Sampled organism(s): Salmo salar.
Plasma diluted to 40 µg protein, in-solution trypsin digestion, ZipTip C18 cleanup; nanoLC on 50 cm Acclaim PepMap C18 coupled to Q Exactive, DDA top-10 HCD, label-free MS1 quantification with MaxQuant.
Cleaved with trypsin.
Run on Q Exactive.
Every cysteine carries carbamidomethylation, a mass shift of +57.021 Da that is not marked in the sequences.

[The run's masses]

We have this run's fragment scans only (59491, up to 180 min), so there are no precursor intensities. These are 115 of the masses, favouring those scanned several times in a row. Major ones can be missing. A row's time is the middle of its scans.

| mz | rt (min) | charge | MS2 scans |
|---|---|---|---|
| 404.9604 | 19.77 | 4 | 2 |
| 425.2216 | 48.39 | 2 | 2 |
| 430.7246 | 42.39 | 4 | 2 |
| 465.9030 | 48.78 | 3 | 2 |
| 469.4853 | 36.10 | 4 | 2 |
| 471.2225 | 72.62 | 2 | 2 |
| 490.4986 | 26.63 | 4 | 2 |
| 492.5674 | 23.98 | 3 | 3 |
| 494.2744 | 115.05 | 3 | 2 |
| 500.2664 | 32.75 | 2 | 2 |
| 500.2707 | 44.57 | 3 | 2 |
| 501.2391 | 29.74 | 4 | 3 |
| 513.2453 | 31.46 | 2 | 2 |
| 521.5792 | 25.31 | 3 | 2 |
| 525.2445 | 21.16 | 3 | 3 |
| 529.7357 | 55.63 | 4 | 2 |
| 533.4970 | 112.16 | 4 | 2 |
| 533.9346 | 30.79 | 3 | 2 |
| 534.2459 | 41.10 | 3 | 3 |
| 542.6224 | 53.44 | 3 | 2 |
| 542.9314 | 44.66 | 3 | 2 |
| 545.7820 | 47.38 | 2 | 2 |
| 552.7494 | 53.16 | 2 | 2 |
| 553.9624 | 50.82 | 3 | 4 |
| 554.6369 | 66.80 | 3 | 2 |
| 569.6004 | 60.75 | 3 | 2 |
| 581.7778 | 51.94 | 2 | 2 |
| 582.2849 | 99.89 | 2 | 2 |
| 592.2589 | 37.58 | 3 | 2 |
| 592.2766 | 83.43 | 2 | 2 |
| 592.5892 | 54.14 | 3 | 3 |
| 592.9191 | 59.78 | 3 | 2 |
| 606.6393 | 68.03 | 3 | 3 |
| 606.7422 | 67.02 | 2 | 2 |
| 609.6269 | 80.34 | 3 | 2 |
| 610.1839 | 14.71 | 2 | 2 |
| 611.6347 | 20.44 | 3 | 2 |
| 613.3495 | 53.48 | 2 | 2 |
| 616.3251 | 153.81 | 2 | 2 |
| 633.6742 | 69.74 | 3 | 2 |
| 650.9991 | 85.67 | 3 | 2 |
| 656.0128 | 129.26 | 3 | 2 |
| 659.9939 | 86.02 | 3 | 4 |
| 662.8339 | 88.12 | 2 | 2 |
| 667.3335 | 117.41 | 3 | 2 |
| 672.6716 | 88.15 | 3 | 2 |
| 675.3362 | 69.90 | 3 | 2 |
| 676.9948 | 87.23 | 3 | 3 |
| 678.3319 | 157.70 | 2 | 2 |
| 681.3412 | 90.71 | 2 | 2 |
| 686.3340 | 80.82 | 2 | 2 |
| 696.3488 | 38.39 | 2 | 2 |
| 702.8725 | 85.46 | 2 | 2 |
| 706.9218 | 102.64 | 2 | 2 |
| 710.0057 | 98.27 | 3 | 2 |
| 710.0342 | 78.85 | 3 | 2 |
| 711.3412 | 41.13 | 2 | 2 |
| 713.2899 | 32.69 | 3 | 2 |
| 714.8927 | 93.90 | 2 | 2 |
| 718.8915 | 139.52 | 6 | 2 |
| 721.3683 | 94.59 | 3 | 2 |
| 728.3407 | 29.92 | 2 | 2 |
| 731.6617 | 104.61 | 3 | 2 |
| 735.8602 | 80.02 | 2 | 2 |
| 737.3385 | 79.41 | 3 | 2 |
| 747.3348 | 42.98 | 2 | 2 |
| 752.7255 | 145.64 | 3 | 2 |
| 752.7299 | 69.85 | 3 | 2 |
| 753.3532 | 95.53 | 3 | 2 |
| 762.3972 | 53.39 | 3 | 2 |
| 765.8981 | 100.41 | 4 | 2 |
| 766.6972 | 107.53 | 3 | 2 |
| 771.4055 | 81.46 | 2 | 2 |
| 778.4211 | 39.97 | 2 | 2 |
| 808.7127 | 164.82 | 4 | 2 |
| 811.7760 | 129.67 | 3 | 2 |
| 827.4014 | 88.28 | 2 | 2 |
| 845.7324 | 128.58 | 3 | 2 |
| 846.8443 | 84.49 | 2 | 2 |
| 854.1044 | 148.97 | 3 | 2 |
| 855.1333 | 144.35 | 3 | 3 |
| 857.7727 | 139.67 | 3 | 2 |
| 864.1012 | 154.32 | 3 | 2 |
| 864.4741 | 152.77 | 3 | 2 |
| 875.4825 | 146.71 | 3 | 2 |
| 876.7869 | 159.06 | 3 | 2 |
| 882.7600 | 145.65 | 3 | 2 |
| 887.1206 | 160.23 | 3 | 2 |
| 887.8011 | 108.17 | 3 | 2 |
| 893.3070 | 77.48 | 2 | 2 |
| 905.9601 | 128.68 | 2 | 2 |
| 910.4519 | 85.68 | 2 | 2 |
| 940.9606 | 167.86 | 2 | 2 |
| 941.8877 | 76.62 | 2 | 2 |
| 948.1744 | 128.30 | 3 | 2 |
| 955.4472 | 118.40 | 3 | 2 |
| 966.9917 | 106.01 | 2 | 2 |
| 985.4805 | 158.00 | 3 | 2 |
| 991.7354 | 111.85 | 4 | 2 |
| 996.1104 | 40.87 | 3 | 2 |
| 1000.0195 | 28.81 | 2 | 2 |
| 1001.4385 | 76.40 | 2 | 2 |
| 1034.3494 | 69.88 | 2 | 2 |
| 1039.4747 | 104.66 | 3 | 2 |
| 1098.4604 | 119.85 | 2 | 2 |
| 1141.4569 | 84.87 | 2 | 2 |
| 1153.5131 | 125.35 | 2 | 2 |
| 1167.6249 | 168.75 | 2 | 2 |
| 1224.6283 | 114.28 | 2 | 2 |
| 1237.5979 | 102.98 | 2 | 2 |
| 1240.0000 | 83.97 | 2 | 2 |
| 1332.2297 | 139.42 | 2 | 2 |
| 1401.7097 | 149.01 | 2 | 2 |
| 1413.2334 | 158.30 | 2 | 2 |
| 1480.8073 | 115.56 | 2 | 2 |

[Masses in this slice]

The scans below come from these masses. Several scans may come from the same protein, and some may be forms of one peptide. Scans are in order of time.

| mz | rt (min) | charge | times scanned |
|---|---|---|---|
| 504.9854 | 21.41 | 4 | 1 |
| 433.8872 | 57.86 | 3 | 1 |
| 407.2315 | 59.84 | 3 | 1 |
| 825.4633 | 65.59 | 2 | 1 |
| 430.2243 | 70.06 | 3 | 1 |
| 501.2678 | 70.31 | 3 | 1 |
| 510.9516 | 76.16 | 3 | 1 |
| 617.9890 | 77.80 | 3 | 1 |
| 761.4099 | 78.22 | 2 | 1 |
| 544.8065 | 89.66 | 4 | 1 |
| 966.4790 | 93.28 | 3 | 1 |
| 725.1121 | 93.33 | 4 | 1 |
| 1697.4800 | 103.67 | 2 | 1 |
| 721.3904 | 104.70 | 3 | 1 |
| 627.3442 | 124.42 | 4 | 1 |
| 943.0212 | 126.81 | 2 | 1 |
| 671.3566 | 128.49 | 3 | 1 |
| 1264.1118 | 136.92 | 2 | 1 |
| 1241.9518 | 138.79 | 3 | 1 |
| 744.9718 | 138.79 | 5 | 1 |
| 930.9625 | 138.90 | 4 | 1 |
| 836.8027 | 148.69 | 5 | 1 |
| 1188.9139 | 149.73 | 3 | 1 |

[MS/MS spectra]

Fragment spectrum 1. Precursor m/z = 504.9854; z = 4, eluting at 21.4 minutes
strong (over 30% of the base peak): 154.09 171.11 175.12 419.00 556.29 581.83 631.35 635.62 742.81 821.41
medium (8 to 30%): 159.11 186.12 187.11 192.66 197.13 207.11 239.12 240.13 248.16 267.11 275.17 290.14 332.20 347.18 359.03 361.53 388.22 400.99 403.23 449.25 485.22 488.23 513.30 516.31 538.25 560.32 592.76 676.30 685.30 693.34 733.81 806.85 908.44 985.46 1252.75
Ranking: {"LGSFKDGGAGDSMTHHSGQK": "90%"}
Source protein: Microfibril-associated glycoprotein 4 isoform X2 (LOC106591551, A0A1S3QFM1)
Matched peaks:
556.29	y5
742.81	y15²⁺
171.11	b2
592.76	y11²⁺
676.30	y6-NH3
538.25	y16³⁺
693.34	y6
806.85	y16²⁺
240.13	b3-H2O
685.30	y14²⁺
347.18	y6²⁺
733.81	y15-H2O²⁺
332.20	y3
275.17	y2

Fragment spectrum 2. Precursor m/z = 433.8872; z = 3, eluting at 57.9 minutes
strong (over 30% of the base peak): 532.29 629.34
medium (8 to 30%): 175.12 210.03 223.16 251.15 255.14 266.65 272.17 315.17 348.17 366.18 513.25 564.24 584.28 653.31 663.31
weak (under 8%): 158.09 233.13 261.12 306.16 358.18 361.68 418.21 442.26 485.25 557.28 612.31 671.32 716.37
Ranking: {"HIDFASPPYPR": "99%"}
Source protein: Vitronectin b isoform X1 (vtnb, A0ABM3EP01)
Matched peaks:
532.29	y4
629.34	y5
223.16	a2
255.14	y2-NH3
315.17	y5²⁺
366.18	b3
513.25	b4
251.15	b2
272.17	y2
348.17	b3-H2O
175.12	y1
584.28	b5
653.31	b6-H2O
266.65	y4²⁺
233.13	PY-CO internal
261.12	PY internal
485.25	a4
612.31	y5-NH3
716.37	y6
158.09	y1-NH3
671.32	b6
358.18	PPY internal
418.21	y3-NH3

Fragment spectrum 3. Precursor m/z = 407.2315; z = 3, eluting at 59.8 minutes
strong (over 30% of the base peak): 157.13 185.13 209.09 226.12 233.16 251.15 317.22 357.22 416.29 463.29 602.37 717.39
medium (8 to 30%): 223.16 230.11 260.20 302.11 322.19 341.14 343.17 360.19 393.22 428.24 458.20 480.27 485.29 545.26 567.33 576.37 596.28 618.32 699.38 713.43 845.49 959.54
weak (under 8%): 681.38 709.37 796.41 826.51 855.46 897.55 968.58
Ranking: {"FINKDWVGIK": "99%"}
Source protein: Vitronectin b isoform X1 (vtnb, A0ABM3EP01)
Matched peaks:
233.16	a2
317.22	y3
717.39	y6
602.37	y5
416.29	y4
458.20	DWVG internal
845.49	y7
480.27	y8²⁺
260.20	y2
302.11	DW internal
699.38	y6-H2O
618.32	b5
343.17	WVG internal

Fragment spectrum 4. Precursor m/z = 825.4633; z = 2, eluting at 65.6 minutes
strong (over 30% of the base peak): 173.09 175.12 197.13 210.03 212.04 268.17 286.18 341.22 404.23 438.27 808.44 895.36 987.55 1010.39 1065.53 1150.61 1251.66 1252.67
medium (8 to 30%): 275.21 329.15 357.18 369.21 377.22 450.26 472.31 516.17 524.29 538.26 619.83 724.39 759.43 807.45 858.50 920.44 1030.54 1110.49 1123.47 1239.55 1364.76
Ranking: {"ITALTYEVNELQKK": "99%"}
Source protein: Leucine-rich repeat-containing protein DDB_G0290503 isoform X1 (LOC106569441, A0ABM3CUI0)
Matched peaks:
268.17	b3-H2O
197.13	b2-H2O
286.18	b3
1251.66	y10
1150.61	y9
987.55	y8
858.50	y7
275.21	y2
759.43	y6
357.18	NEL internal

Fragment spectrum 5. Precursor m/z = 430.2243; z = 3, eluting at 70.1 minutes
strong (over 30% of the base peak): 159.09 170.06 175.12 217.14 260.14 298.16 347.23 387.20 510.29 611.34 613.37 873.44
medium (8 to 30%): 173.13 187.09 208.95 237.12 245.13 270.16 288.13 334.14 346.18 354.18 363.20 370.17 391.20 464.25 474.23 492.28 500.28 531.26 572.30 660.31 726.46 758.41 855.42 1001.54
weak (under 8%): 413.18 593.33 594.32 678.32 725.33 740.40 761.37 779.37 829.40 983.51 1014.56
Ranking: {"TWKDFTYSLK": "99%"}
Source protein: Microfibril-associated glycoprotein 4 isoform X2 (LOC106591551, A0A1S3QFM1)
Matched peaks:
347.23	y3
510.29	y4
260.14	a2
873.44	y7
159.09	Imm-W
611.34	y5
758.41	y6
288.13	b2
531.26	b4
855.42	y7-H2O
1001.54	y8
492.28	y4-H2O
391.20	KDF internal
660.31	b5-H2O
678.32	b5
779.37	b6
593.33	y5-H2O
740.40	y6-H2O
761.37	b6-H2O

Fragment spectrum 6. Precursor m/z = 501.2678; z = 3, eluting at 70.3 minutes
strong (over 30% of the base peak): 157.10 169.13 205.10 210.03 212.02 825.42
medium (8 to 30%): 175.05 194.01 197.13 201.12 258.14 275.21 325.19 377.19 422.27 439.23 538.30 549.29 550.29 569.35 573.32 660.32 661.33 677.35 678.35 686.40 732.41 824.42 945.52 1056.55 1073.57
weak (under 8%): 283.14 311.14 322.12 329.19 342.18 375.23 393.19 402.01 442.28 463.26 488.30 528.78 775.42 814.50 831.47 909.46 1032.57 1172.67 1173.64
Ranking: {"TMPVQNVYFFKK": "99%"}
Source protein: Vitronectin b isoform X1 (vtnb, A0ABM3EP01)
Matched peaks:
205.10	a2
945.52	y7
325.19	PVQ internal
678.35	b11²⁺
569.35	y4
732.41	y5
422.27	y3
275.21	y2
439.23	PVQN internal
1073.57	y8
1056.55	y8-NH3
538.30	PVQNV internal
377.19	NVY internal
528.78	y8-NH3²⁺
831.47	y6
342.18	VQN internal
1172.67	y9

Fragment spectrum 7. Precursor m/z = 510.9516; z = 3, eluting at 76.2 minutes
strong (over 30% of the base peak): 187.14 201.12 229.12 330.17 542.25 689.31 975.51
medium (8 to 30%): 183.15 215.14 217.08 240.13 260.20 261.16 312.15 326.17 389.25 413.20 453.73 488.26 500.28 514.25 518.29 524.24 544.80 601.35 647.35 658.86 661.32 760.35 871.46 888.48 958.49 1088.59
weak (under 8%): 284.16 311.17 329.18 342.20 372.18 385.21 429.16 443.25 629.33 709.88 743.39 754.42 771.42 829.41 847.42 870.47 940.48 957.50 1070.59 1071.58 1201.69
Ranking: {"ITDLLSQLEEKNK": "99%"}
Source protein: Leucine-rich repeat-containing protein DDB_G0290503 isoform X1 (LOC106569441, A0ABM3CUI0)
Matched peaks:
975.51	y8
201.12	LS internal
330.17	b3
229.12	DL internal
187.14	a2
217.08	TD internal
261.16	y2
518.29	y4
389.25	y3
215.14	b2
1088.59	y9
312.15	b3-H2O
871.46	y7-NH3
488.26	y8²⁺
544.80	y9²⁺
958.49	y8-NH3
601.35	y10²⁺
500.28	y4-H2O
658.86	y11²⁺
888.48	y7
443.25	b4
629.33	y5-H2O
372.18	LEE internal
870.47	y7-H2O
342.20	DLL internal
743.39	y6-NH3
329.18	LSQ internal
311.17	LSQ-H2O internal
957.50	y8-H2O
1071.58	y9-NH3
771.42	b7
1070.59	y9-H2O
1201.69	y10

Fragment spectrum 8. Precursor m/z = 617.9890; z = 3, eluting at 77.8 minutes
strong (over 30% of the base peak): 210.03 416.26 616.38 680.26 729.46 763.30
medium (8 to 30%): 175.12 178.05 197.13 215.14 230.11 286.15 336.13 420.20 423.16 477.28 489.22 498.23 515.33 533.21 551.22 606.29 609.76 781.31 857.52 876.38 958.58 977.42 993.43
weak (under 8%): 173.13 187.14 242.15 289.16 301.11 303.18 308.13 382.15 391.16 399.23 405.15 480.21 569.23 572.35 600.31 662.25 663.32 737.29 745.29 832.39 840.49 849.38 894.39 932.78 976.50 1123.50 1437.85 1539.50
Ranking: {"TN[-17.0265]HSQETLTQITVLQR": "70%", "something unlisted": "30%"}
Source protein: Leucine-rich repeat-containing protein DDB_G0290503 isoform X1 (LOC106569441, A0ABM3CUI0), if the peptide is right
Matched peaks:
616.38	y5
729.46	y6
763.30	b7-H2O
416.26	y3
680.26	b6
781.31	b7
515.33	y4
336.13	b3
175.12	y1
857.52	y7
230.11	TQ internal
551.22	b5
876.38	b8-H2O
977.42	b9-H2O
423.16	b4
533.21	b5-H2O
489.22	b9-H2O²⁺
197.13	TL-H2O internal
215.14	TL internal
286.15	y2-NH3
840.49	y7-NH3
894.39	b8
308.13	a3
391.16	b7²⁺
187.14	TL-CO internal
242.15	QI internal
399.23	y3-NH3
405.15	b4-H2O
303.18	y2
382.15	b7-H2O²⁺
1123.50	b10
662.25	b6-H2O

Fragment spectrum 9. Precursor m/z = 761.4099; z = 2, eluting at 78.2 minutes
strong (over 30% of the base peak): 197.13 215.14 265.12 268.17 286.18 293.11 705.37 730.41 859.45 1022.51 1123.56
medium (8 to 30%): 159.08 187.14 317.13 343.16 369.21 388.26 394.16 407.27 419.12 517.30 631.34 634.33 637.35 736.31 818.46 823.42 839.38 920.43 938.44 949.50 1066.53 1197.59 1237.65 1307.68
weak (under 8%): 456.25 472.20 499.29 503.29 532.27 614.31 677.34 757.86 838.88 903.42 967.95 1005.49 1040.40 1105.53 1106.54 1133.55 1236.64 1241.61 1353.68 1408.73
Against scan 4, this peptide measures about 128.11 Da lighter. The peaks in common include that scan's b3. Shifted by that mass: that scan's y7 to 730.41 (y6 here), y8 to 859.45 (y7 here), y9 to 1022.51 (y8 here), y10 to 1123.56 (y9 here).
Ranking: {"ITALTYEVNELQK": "99%"}
Source protein: Leucine-rich repeat-containing protein DDB_G0290503 isoform X1 (LOC106569441, A0ABM3CUI0)
Matched peaks:
268.17	b3-H2O
197.13	b2-H2O
1123.56	y9
1022.51	y8
265.12	TY internal
286.18	b3
859.45	y7
293.11	YE internal
215.14	b2
730.41	y6
187.14	a2
631.34	y5
388.26	y3
394.16	TYE internal
1307.68	y11
517.30	y4
343.16	EVN internal
1237.65	y10 iso1
1236.64	y10
614.31	y5-NH3
472.20	EVNE internal
1106.54	y9-NH3
499.29	y4-H2O
1408.73	y12
456.25	VNEL internal
1005.49	y8-NH3

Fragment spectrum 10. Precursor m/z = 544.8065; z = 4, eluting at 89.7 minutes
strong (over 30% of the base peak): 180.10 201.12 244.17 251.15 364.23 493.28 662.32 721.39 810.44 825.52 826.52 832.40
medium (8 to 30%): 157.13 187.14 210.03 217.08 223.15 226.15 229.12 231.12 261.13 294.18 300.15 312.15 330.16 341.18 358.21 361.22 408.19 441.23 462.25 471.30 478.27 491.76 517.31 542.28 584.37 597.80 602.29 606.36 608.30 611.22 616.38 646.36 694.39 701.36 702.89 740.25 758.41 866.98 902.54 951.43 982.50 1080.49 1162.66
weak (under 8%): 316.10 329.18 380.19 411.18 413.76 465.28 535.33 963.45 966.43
Ranking: {"ITDLLSQLEEKNKQLQFK at M+1": "90%"}
Source protein: Leucine-rich repeat-containing protein DDB_G0290503 isoform X1 (LOC106569441, A0ABM3CUI0)
Matched peaks:
810.44	y13²⁺
330.16	b3
702.89	y11²⁺
187.14	a2
866.98	y14²⁺
294.18	y2
758.41	y12-NH3²⁺
646.36	y10²⁺
694.39	y11-NH3²⁺
312.15	b3-H2O
517.31	y8²⁺
1162.66	y9
535.33	y4

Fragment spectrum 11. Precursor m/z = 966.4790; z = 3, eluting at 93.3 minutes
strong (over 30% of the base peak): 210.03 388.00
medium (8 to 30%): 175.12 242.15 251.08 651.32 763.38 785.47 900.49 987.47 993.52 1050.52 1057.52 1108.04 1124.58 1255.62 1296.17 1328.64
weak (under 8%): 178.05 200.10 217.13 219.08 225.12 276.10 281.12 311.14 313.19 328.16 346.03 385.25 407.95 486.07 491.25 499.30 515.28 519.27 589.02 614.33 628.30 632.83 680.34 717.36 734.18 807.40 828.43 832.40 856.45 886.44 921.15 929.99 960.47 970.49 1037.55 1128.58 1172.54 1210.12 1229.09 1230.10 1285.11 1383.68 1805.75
Ranking: {"LQAQLEDKMSQLEQMSHDNGNLVLR": "99%"}
Source protein: Leucine-rich repeat-containing protein DDB_G0290503 isoform X1 (LOC106569441, A0ABM3CUI0)
Matched peaks:
242.15	b2
785.47	y7
1057.52	b9
1124.58	y10
900.49	y8
1328.64	y23²⁺
1255.62	y11
175.12	y1
1108.04	y19²⁺
1050.52	y18²⁺
1037.55	y9
313.19	b3
225.12	b2-NH3
1172.54	y20²⁺
1383.68	y12
960.47	p-H2O³⁺
1229.09	y21²⁺
519.27	y9²⁺
628.30	y11²⁺
328.16	QAQ internal

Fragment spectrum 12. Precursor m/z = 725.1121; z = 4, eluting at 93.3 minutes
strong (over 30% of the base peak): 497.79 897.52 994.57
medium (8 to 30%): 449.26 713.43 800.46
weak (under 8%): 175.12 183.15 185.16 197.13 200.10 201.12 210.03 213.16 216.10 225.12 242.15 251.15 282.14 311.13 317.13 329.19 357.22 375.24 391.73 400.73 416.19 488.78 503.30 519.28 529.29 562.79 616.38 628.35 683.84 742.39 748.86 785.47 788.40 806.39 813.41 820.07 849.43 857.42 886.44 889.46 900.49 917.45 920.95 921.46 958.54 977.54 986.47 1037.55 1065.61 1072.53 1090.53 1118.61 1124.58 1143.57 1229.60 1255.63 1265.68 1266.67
Same neutral mass as scan 11, at another charge and at about the same time. Recurring here: scan 11's b2, y1, y7, y8, y9, y9²⁺, y10 and y11.
Ranking: {"LQAQLEDKMSQLEQMSHDNGNLVLR": "90%"}
Source protein: Leucine-rich repeat-containing protein DDB_G0290503 isoform X1 (LOC106569441, A0ABM3CUI0)
Matched peaks:
175.12	y1
242.15	b2
900.49	y8
1124.58	y10
785.47	y7
921.46	y16²⁺ iso1
1037.55	y9
225.12	b2-NH3
986.47	y17²⁺
813.41	y14²⁺
920.95	y16²⁺
519.28	y9²⁺
562.79	y10²⁺
683.84	y12-NH3²⁺
1255.63	y11

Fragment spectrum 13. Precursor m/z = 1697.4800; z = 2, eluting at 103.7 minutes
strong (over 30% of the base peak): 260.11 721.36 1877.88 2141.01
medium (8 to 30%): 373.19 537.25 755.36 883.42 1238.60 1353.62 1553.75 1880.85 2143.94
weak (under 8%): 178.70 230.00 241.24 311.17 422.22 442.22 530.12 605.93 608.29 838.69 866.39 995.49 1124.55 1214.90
Ranking: no confident match

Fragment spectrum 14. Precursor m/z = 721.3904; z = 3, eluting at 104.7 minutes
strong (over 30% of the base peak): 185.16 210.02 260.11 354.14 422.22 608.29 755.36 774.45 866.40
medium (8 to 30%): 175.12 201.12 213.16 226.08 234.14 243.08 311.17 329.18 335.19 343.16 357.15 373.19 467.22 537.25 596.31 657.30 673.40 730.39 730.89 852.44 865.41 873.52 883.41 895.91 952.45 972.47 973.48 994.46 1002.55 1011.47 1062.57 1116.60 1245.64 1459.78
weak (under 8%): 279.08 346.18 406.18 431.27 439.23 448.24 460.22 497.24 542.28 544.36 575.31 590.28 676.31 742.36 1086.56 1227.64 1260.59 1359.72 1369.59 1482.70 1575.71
Ranking: {"IVVM[+15.9949]MITLENEVTELQKR": "90%", "IVVMM[+15.9949]ITLENEVTELQKR": "10%"}
Source protein: Leucine-rich repeat-containing protein DDB_G0290503 isoform X1 (LOC106569441, A0ABM3CUI0)
Matched peaks, taking the likeliest candidate:
185.16	a2
774.45	y6
213.16	b2
175.12	y1
873.52	y7
1459.78	y12
1245.64	y10
1116.60	y9
852.44	y14²⁺
730.89	y12²⁺ iso1
343.16	NEV internal
1002.55	y8
730.39	y12²⁺
673.40	y5
346.18	VVM[+15.9949] internal
431.27	y3
544.36	y4
1227.64	y10-H2O

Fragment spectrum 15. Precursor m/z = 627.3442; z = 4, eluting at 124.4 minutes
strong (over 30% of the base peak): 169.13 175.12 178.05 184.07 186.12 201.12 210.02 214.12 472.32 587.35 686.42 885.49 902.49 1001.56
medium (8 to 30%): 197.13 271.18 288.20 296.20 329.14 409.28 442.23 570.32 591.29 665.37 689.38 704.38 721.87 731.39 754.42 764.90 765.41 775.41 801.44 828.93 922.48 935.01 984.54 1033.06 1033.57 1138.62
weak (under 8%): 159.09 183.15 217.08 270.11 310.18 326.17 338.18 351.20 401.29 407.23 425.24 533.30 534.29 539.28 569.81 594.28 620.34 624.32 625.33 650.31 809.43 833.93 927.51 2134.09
Ranking: unidentified

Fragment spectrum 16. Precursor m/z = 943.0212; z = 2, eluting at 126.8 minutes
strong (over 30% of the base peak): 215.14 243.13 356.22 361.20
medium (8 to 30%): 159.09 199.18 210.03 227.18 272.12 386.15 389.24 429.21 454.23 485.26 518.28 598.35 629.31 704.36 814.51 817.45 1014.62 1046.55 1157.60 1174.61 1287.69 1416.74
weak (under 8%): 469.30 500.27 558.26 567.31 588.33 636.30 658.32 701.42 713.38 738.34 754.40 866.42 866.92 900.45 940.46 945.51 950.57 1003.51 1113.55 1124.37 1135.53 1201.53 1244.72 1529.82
Ranking: {"LEIIELQTQIWELEK": "99%"}
Source protein: Leucine-rich repeat-containing protein DDB_G0290503 isoform X1 (LOC106569441, A0ABM3CUI0)
Matched peaks:
243.13	b2
356.22	b3
215.14	a2
704.36	y5
199.18	II-CO internal
485.26	EIIE internal
1046.55	y8
817.45	y6
1287.69	y10
518.28	y4
227.18	II internal
159.09	Imm-W
1174.61	y9
389.24	y3
1416.74	y11
429.21	IWE internal
598.35	b5
469.30	b4
1529.82	y12
945.51	y7
500.27	y4-H2O

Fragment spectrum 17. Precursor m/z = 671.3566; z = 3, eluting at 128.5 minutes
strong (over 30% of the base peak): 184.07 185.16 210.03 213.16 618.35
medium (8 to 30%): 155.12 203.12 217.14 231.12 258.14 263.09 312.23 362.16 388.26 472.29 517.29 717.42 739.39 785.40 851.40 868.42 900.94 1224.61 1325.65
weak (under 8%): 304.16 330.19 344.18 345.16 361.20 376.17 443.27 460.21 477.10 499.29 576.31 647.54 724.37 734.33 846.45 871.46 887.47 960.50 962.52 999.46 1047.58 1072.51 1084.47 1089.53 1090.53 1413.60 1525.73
Ranking: {"IVVMMITLENEVTELQK and a sodium ion in place of a proton (+21.982 Da), position not fixed by the fragments": "90%"}
Source protein: Leucine-rich repeat-containing protein DDB_G0290503 isoform X1 (LOC106569441, A0ABM3CUI0)
Matched peaks:
185.16	a2
213.16	b2
618.35	y5
231.12	VM internal
717.42	y6
258.14	y2-NH3
1325.65	y11
203.12	VM-CO internal
362.16	VMM internal
312.23	b3
263.09	MM internal
785.40	y13²⁺
388.26	y3
517.29	y4
1224.61	y10
846.45	y7
443.27	b4
376.17	MMI internal
344.18	TEL internal
499.29	y4-H2O
960.50	y8
330.19	VVM internal

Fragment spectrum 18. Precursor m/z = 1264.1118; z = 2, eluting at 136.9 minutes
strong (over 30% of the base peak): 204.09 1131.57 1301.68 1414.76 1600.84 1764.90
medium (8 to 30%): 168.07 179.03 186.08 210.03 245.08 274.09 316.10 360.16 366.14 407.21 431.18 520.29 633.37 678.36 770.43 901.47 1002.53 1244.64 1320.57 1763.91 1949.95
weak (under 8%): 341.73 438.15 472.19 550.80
Ranking: {"SGFGSAAGEYWLGLETMHLLTMR": "99%"}
Source protein: Microfibril-associated glycoprotein 4 isoform X2 (LOC106591551, A0A1S3QFM1)
Matched peaks:
1301.68	y11
1414.76	y12
1764.90	y14 iso1
1600.84	y13
1131.57	y9
1949.95	y16
770.43	y6
1763.91	y14
633.37	y5
520.29	y4
1244.64	y10
1002.53	y8
407.21	y3
901.47	y7

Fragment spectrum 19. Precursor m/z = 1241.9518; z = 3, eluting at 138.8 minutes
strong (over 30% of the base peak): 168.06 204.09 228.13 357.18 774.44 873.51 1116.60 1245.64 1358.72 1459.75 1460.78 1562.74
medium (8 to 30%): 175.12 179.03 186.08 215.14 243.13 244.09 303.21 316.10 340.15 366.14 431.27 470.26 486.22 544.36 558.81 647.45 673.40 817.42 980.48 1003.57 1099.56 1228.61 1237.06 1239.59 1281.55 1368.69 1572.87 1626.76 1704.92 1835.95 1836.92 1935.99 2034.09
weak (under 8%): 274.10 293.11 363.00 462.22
Ranking: {"INELEGNSEGSDDSKIVVMMITLENEVTELQKR at M+3": "75%", "INELEGN[+0.9840]SEGSDDSKIVVMMITLENEVTELQKR at M+2": "15%"}
Source protein: Leucine-rich repeat-containing protein DDB_G0290503 isoform X1 (LOC106569441, A0ABM3CUI0)
Matched peaks, taking the likeliest candidate:
357.18	b3
1116.60	y9
1245.64	y10
1459.75	y12
228.13	b2
774.44	y6
873.51	y7
1358.72	y11
175.12	y1
1572.87	y13
544.36	y4
244.09	NE internal
340.15	b3-NH3
1099.56	y9-NH3
1228.61	y10-NH3
673.40	y5
215.14	IT internal
486.22	NELE internal
558.81	y9²⁺
243.13	EL internal
470.26	b4
431.27	y3
303.21	y2

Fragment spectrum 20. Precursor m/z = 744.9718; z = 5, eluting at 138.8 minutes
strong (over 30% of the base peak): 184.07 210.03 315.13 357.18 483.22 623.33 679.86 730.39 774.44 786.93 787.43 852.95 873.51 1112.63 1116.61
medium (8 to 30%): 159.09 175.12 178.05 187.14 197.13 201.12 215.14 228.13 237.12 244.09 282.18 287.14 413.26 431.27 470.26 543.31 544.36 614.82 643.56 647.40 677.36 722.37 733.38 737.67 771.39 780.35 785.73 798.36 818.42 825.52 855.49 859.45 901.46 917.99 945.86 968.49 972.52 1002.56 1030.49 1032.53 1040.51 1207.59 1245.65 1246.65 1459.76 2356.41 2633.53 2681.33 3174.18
Against scan 14, this peptide measures about 1558.67 Da heavier. Recurring here: scan 14's y4, y6, y7, y8, y9, y10, y12 and y12²⁺.
Ranking: {"INELEGNSEGSDDSKIVVMMITLENEVTELQKR": "90%"}
Source protein: Leucine-rich repeat-containing protein DDB_G0290503 isoform X1 (LOC106569441, A0ABM3CUI0)
Matched peaks:
730.39	y12²⁺
357.18	b3
774.44	y6
623.33	y10²⁺
787.43	y13²⁺ iso1
873.51	y7
786.93	y13²⁺
1116.61	y9
679.86	y11²⁺
187.14	IT-CO internal
215.14	IT internal
228.13	b2
413.26	y3-H2O
175.12	y1
244.09	NE internal
1245.65	y10
1002.56	y8
201.12	VT internal
197.13	IT-H2O internal
544.36	y4
1459.76	y12
431.27	y3
470.26	b4
614.82	y10-NH3²⁺

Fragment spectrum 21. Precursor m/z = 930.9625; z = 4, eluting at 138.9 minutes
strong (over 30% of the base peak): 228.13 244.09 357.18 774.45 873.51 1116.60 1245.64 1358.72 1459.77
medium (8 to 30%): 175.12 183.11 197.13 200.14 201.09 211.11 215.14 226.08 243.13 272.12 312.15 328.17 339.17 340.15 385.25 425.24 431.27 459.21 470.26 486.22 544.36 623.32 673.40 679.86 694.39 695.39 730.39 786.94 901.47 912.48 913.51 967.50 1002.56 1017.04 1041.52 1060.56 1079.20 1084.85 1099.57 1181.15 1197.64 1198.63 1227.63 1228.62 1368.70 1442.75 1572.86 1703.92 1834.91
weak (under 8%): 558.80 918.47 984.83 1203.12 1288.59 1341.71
The same neutral mass as scan 20, at another charge and at about the same time. Shared peaks include scan 20's y8, y9, y10, y10²⁺, y11²⁺, y12, y12²⁺ and y13²⁺.
Ranking: {"INELEGNSEGSDDSKIVVMMITLENEVTELQKR": "99%"}
Source protein: Leucine-rich repeat-containing protein DDB_G0290503 isoform X1 (LOC106569441, A0ABM3CUI0)
Matched peaks:
357.18	b3
1116.60	y9
228.13	b2
774.45	y6
1245.64	y10
1459.77	y12
873.51	y7
244.09	NE internal
1358.72	y11
340.15	b3-NH3
215.14	IT internal
211.11	b2-NH3
544.36	y4
1002.56	y8
175.12	y1
226.08	NE-H2O internal
1041.52	y28³⁺
1572.86	y13
673.40	y5
1228.62	y10-NH3
243.13	EL internal
730.39	y12²⁺
431.27	y3
486.22	NELE internal
470.26	b4
1099.57	y9-NH3
679.86	y11²⁺
197.13	IT-H2O internal
967.50	y16²⁺
339.17	b3-H2O
1442.75	y12-NH3
200.14	a2
459.21	EVTE internal
1703.92	y14
786.94	y13²⁺
1017.04	y17²⁺
1181.15	y20²⁺
912.48	y24³⁺
1227.63	y10-H2O
623.32	y10²⁺
1341.71	y11-NH3
558.80	y9²⁺

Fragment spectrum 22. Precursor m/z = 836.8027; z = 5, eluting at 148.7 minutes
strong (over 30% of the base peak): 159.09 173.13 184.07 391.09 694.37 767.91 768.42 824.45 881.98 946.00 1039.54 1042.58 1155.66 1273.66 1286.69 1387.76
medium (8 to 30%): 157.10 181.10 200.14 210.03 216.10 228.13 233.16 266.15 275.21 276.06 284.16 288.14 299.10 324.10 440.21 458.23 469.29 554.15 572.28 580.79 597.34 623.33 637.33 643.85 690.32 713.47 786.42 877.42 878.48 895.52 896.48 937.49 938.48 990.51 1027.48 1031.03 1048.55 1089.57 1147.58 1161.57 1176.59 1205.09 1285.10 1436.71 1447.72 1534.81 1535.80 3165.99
Ranking: {"SSPSVLFTHYTNLYCDDTWENLFTMLFQGLQGHKK at M+2": "50%", "SSPSVLFTHYTNLYCDDTWEN[+0.9840]LFTMLFQGLQGHKK at M+1": "40%"}
Source protein: Vitronectin b isoform X1 (vtnb, A0ABM3EP01)
Matched peaks, taking the likeliest candidate:
159.09	Imm-W
768.42	y13²⁺ iso1
946.00	y16²⁺
1042.58	y9
767.91	y13²⁺
391.09	CDD internal
1155.66	y10
1387.76	y12
1286.69	y11
824.45	y14²⁺
694.37	y12²⁺
266.15	PSV-H2O internal
276.06	CD internal
878.48	y8-NH3
938.48	b9-H2O
1089.57	y18²⁺
937.49	y16-NH3²⁺
469.29	y4
597.34	y5
440.21	b5-H2O
275.21	y2
1535.80	y13 iso1
643.85	y11²⁺
200.14	NL-CO internal
324.10	YC internal
1534.81	y13
284.16	PSV internal
895.52	y8
216.10	TN internal
228.13	NL internal
1447.72	b13
554.15	YCDD internal
288.14	TW internal
458.23	b5

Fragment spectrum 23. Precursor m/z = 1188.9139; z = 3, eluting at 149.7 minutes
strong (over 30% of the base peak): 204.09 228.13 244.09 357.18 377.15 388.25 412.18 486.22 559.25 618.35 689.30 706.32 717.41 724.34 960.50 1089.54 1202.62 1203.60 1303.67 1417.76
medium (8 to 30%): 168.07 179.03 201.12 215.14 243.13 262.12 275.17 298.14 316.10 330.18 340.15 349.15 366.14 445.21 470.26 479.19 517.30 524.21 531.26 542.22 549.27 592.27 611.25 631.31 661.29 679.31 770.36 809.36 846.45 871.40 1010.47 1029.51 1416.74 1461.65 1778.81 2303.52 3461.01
Compared with scan 21, the neutral mass is about 156.10 Da lighter. The peaks in common include that scan's b2, b3 and b4. Moved by the same mass: scan 21's y3 to 275.17 (y2 here), y4 to 388.25 (y3 here), y5 to 517.30 (y4 here), y6 to 618.35 (y5 here), y7 to 717.41 (y6 here).
Ranking: {"INELEGNSEGSDDSKIVVMMITLENEVTELQK": "90%"}
Source protein: Leucine-rich repeat-containing protein DDB_G0290503 isoform X1 (LOC106569441, A0ABM3CUI0)
Matched peaks:
357.18	b3
960.50	y8
1303.67	y11
618.35	y5
1089.54	y9
228.13	b2
717.41	y6
388.25	y3
1202.62	y10
486.22	NELE internal
517.30	y4
1416.74	y12
470.26	b4
846.45	y7
340.15	b3-NH3
770.36	b7
275.17	y2

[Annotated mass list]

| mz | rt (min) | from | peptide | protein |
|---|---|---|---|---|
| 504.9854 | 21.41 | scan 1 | LGSFKDGGAGDSMTHHSGQK | Microfibril-associated glycoprotein 4 isoform X2 (A0A1S3QFM1) |
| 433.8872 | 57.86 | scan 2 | HIDFASPPYPR | vtnb |
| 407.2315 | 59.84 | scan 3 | FINKDWVGIK | vtnb |
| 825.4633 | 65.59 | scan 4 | ITALTYEVNELQKK | Leucine-rich repeat-containing protein DDB_G0290503 isoform X1 (A0ABM3CUI0) |
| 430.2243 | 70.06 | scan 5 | TWKDFTYSLK | Microfibril-associated glycoprotein 4 isoform X2 (A0A1S3QFM1) |
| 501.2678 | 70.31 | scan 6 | TMPVQNVYFFKK | vtnb |
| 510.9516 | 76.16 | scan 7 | ITDLLSQLEEKNK | Leucine-rich repeat-containing protein DDB_G0290503 isoform X1 (A0ABM3CUI0) |
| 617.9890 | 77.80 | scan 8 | TN[-17.0265]HSQETLTQITVLQR (uncertain) | Leucine-rich repeat-containing protein DDB_G0290503 isoform X1 (A0ABM3CUI0), if the peptide is right |
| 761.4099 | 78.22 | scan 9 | ITALTYEVNELQK | Leucine-rich repeat-containing protein DDB_G0290503 isoform X1 (A0ABM3CUI0) |
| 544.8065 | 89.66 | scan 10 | ITDLLSQLEEKNKQLQFK at M+1 | Leucine-rich repeat-containing protein DDB_G0290503 isoform X1 (A0ABM3CUI0) |
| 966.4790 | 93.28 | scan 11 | LQAQLEDKMSQLEQMSHDNGNLVLR | Leucine-rich repeat-containing protein DDB_G0290503 isoform X1 (A0ABM3CUI0) |
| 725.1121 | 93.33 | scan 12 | LQAQLEDKMSQLEQMSHDNGNLVLR | Leucine-rich repeat-containing protein DDB_G0290503 isoform X1 (A0ABM3CUI0) |
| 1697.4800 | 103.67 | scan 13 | unknown | - |
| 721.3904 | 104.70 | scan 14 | IVVM[+15.9949]MITLENEVTELQKR (site uncertain) | Leucine-rich repeat-containing protein DDB_G0290503 isoform X1 (A0ABM3CUI0) |
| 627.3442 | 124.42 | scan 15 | unknown | - |
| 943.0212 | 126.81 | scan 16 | LEIIELQTQIWELEK | Leucine-rich repeat-containing protein DDB_G0290503 isoform X1 (A0ABM3CUI0) |
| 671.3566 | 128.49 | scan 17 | IVVMMITLENEVTELQK and a sodium ion in place of a proton (+21.982 Da), position not fixed by the fragments | Leucine-rich repeat-containing protein DDB_G0290503 isoform X1 (A0ABM3CUI0) |
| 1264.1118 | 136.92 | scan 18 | SGFGSAAGEYWLGLETMHLLTMR | Microfibril-associated glycoprotein 4 isoform X2 (A0A1S3QFM1) |
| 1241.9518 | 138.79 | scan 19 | INELEGNSEGSDDSKIVVMMITLENEVTELQKR at M+3 (uncertain) | Leucine-rich repeat-containing protein DDB_G0290503 isoform X1 (A0ABM3CUI0) |
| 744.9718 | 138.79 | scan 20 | INELEGNSEGSDDSKIVVMMITLENEVTELQKR | Leucine-rich repeat-containing protein DDB_G0290503 isoform X1 (A0ABM3CUI0) |
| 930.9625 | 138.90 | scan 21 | INELEGNSEGSDDSKIVVMMITLENEVTELQKR | Leucine-rich repeat-containing protein DDB_G0290503 isoform X1 (A0ABM3CUI0) |
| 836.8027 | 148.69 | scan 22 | SSPSVLFTHYTNLYCDDTWENLFTMLFQGLQGHKK at M+2 (uncertain) | vtnb |
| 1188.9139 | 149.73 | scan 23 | INELEGNSEGSDDSKIVVMMITLENEVTELQK | Leucine-rich repeat-containing protein DDB_G0290503 isoform X1 (A0ABM3CUI0) |

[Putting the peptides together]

- Scans 1, 5 and 18: 3 peptides of Microfibril-associated glycoprotein 4 isoform X2 (LOC106591551, A0A1S3QFM1). These scans cover residues 87-109, 146-165 and 217-226 of its 237 residues.
- Scans 2, 3, 6 and 22: 4 peptides of Vitronectin b isoform X1 (vtnb, A0ABM3EP01). These scans cover residues 272-306, 310-319, 405-416 and 428-438 of its 469 residues.
- Scans 4, 7, 9, 10, 11, 12, 14, 16, 17, 19, 20, 21 and 23: 10 peptides of Leucine-rich repeat-containing protein DDB_G0290503 isoform X1 (LOC106569441, A0ABM3CUI0). These scans cover residues 141-179, 189-206, 221-235 and 257-289 of its 2322 residues. Scan 8 may belong here too.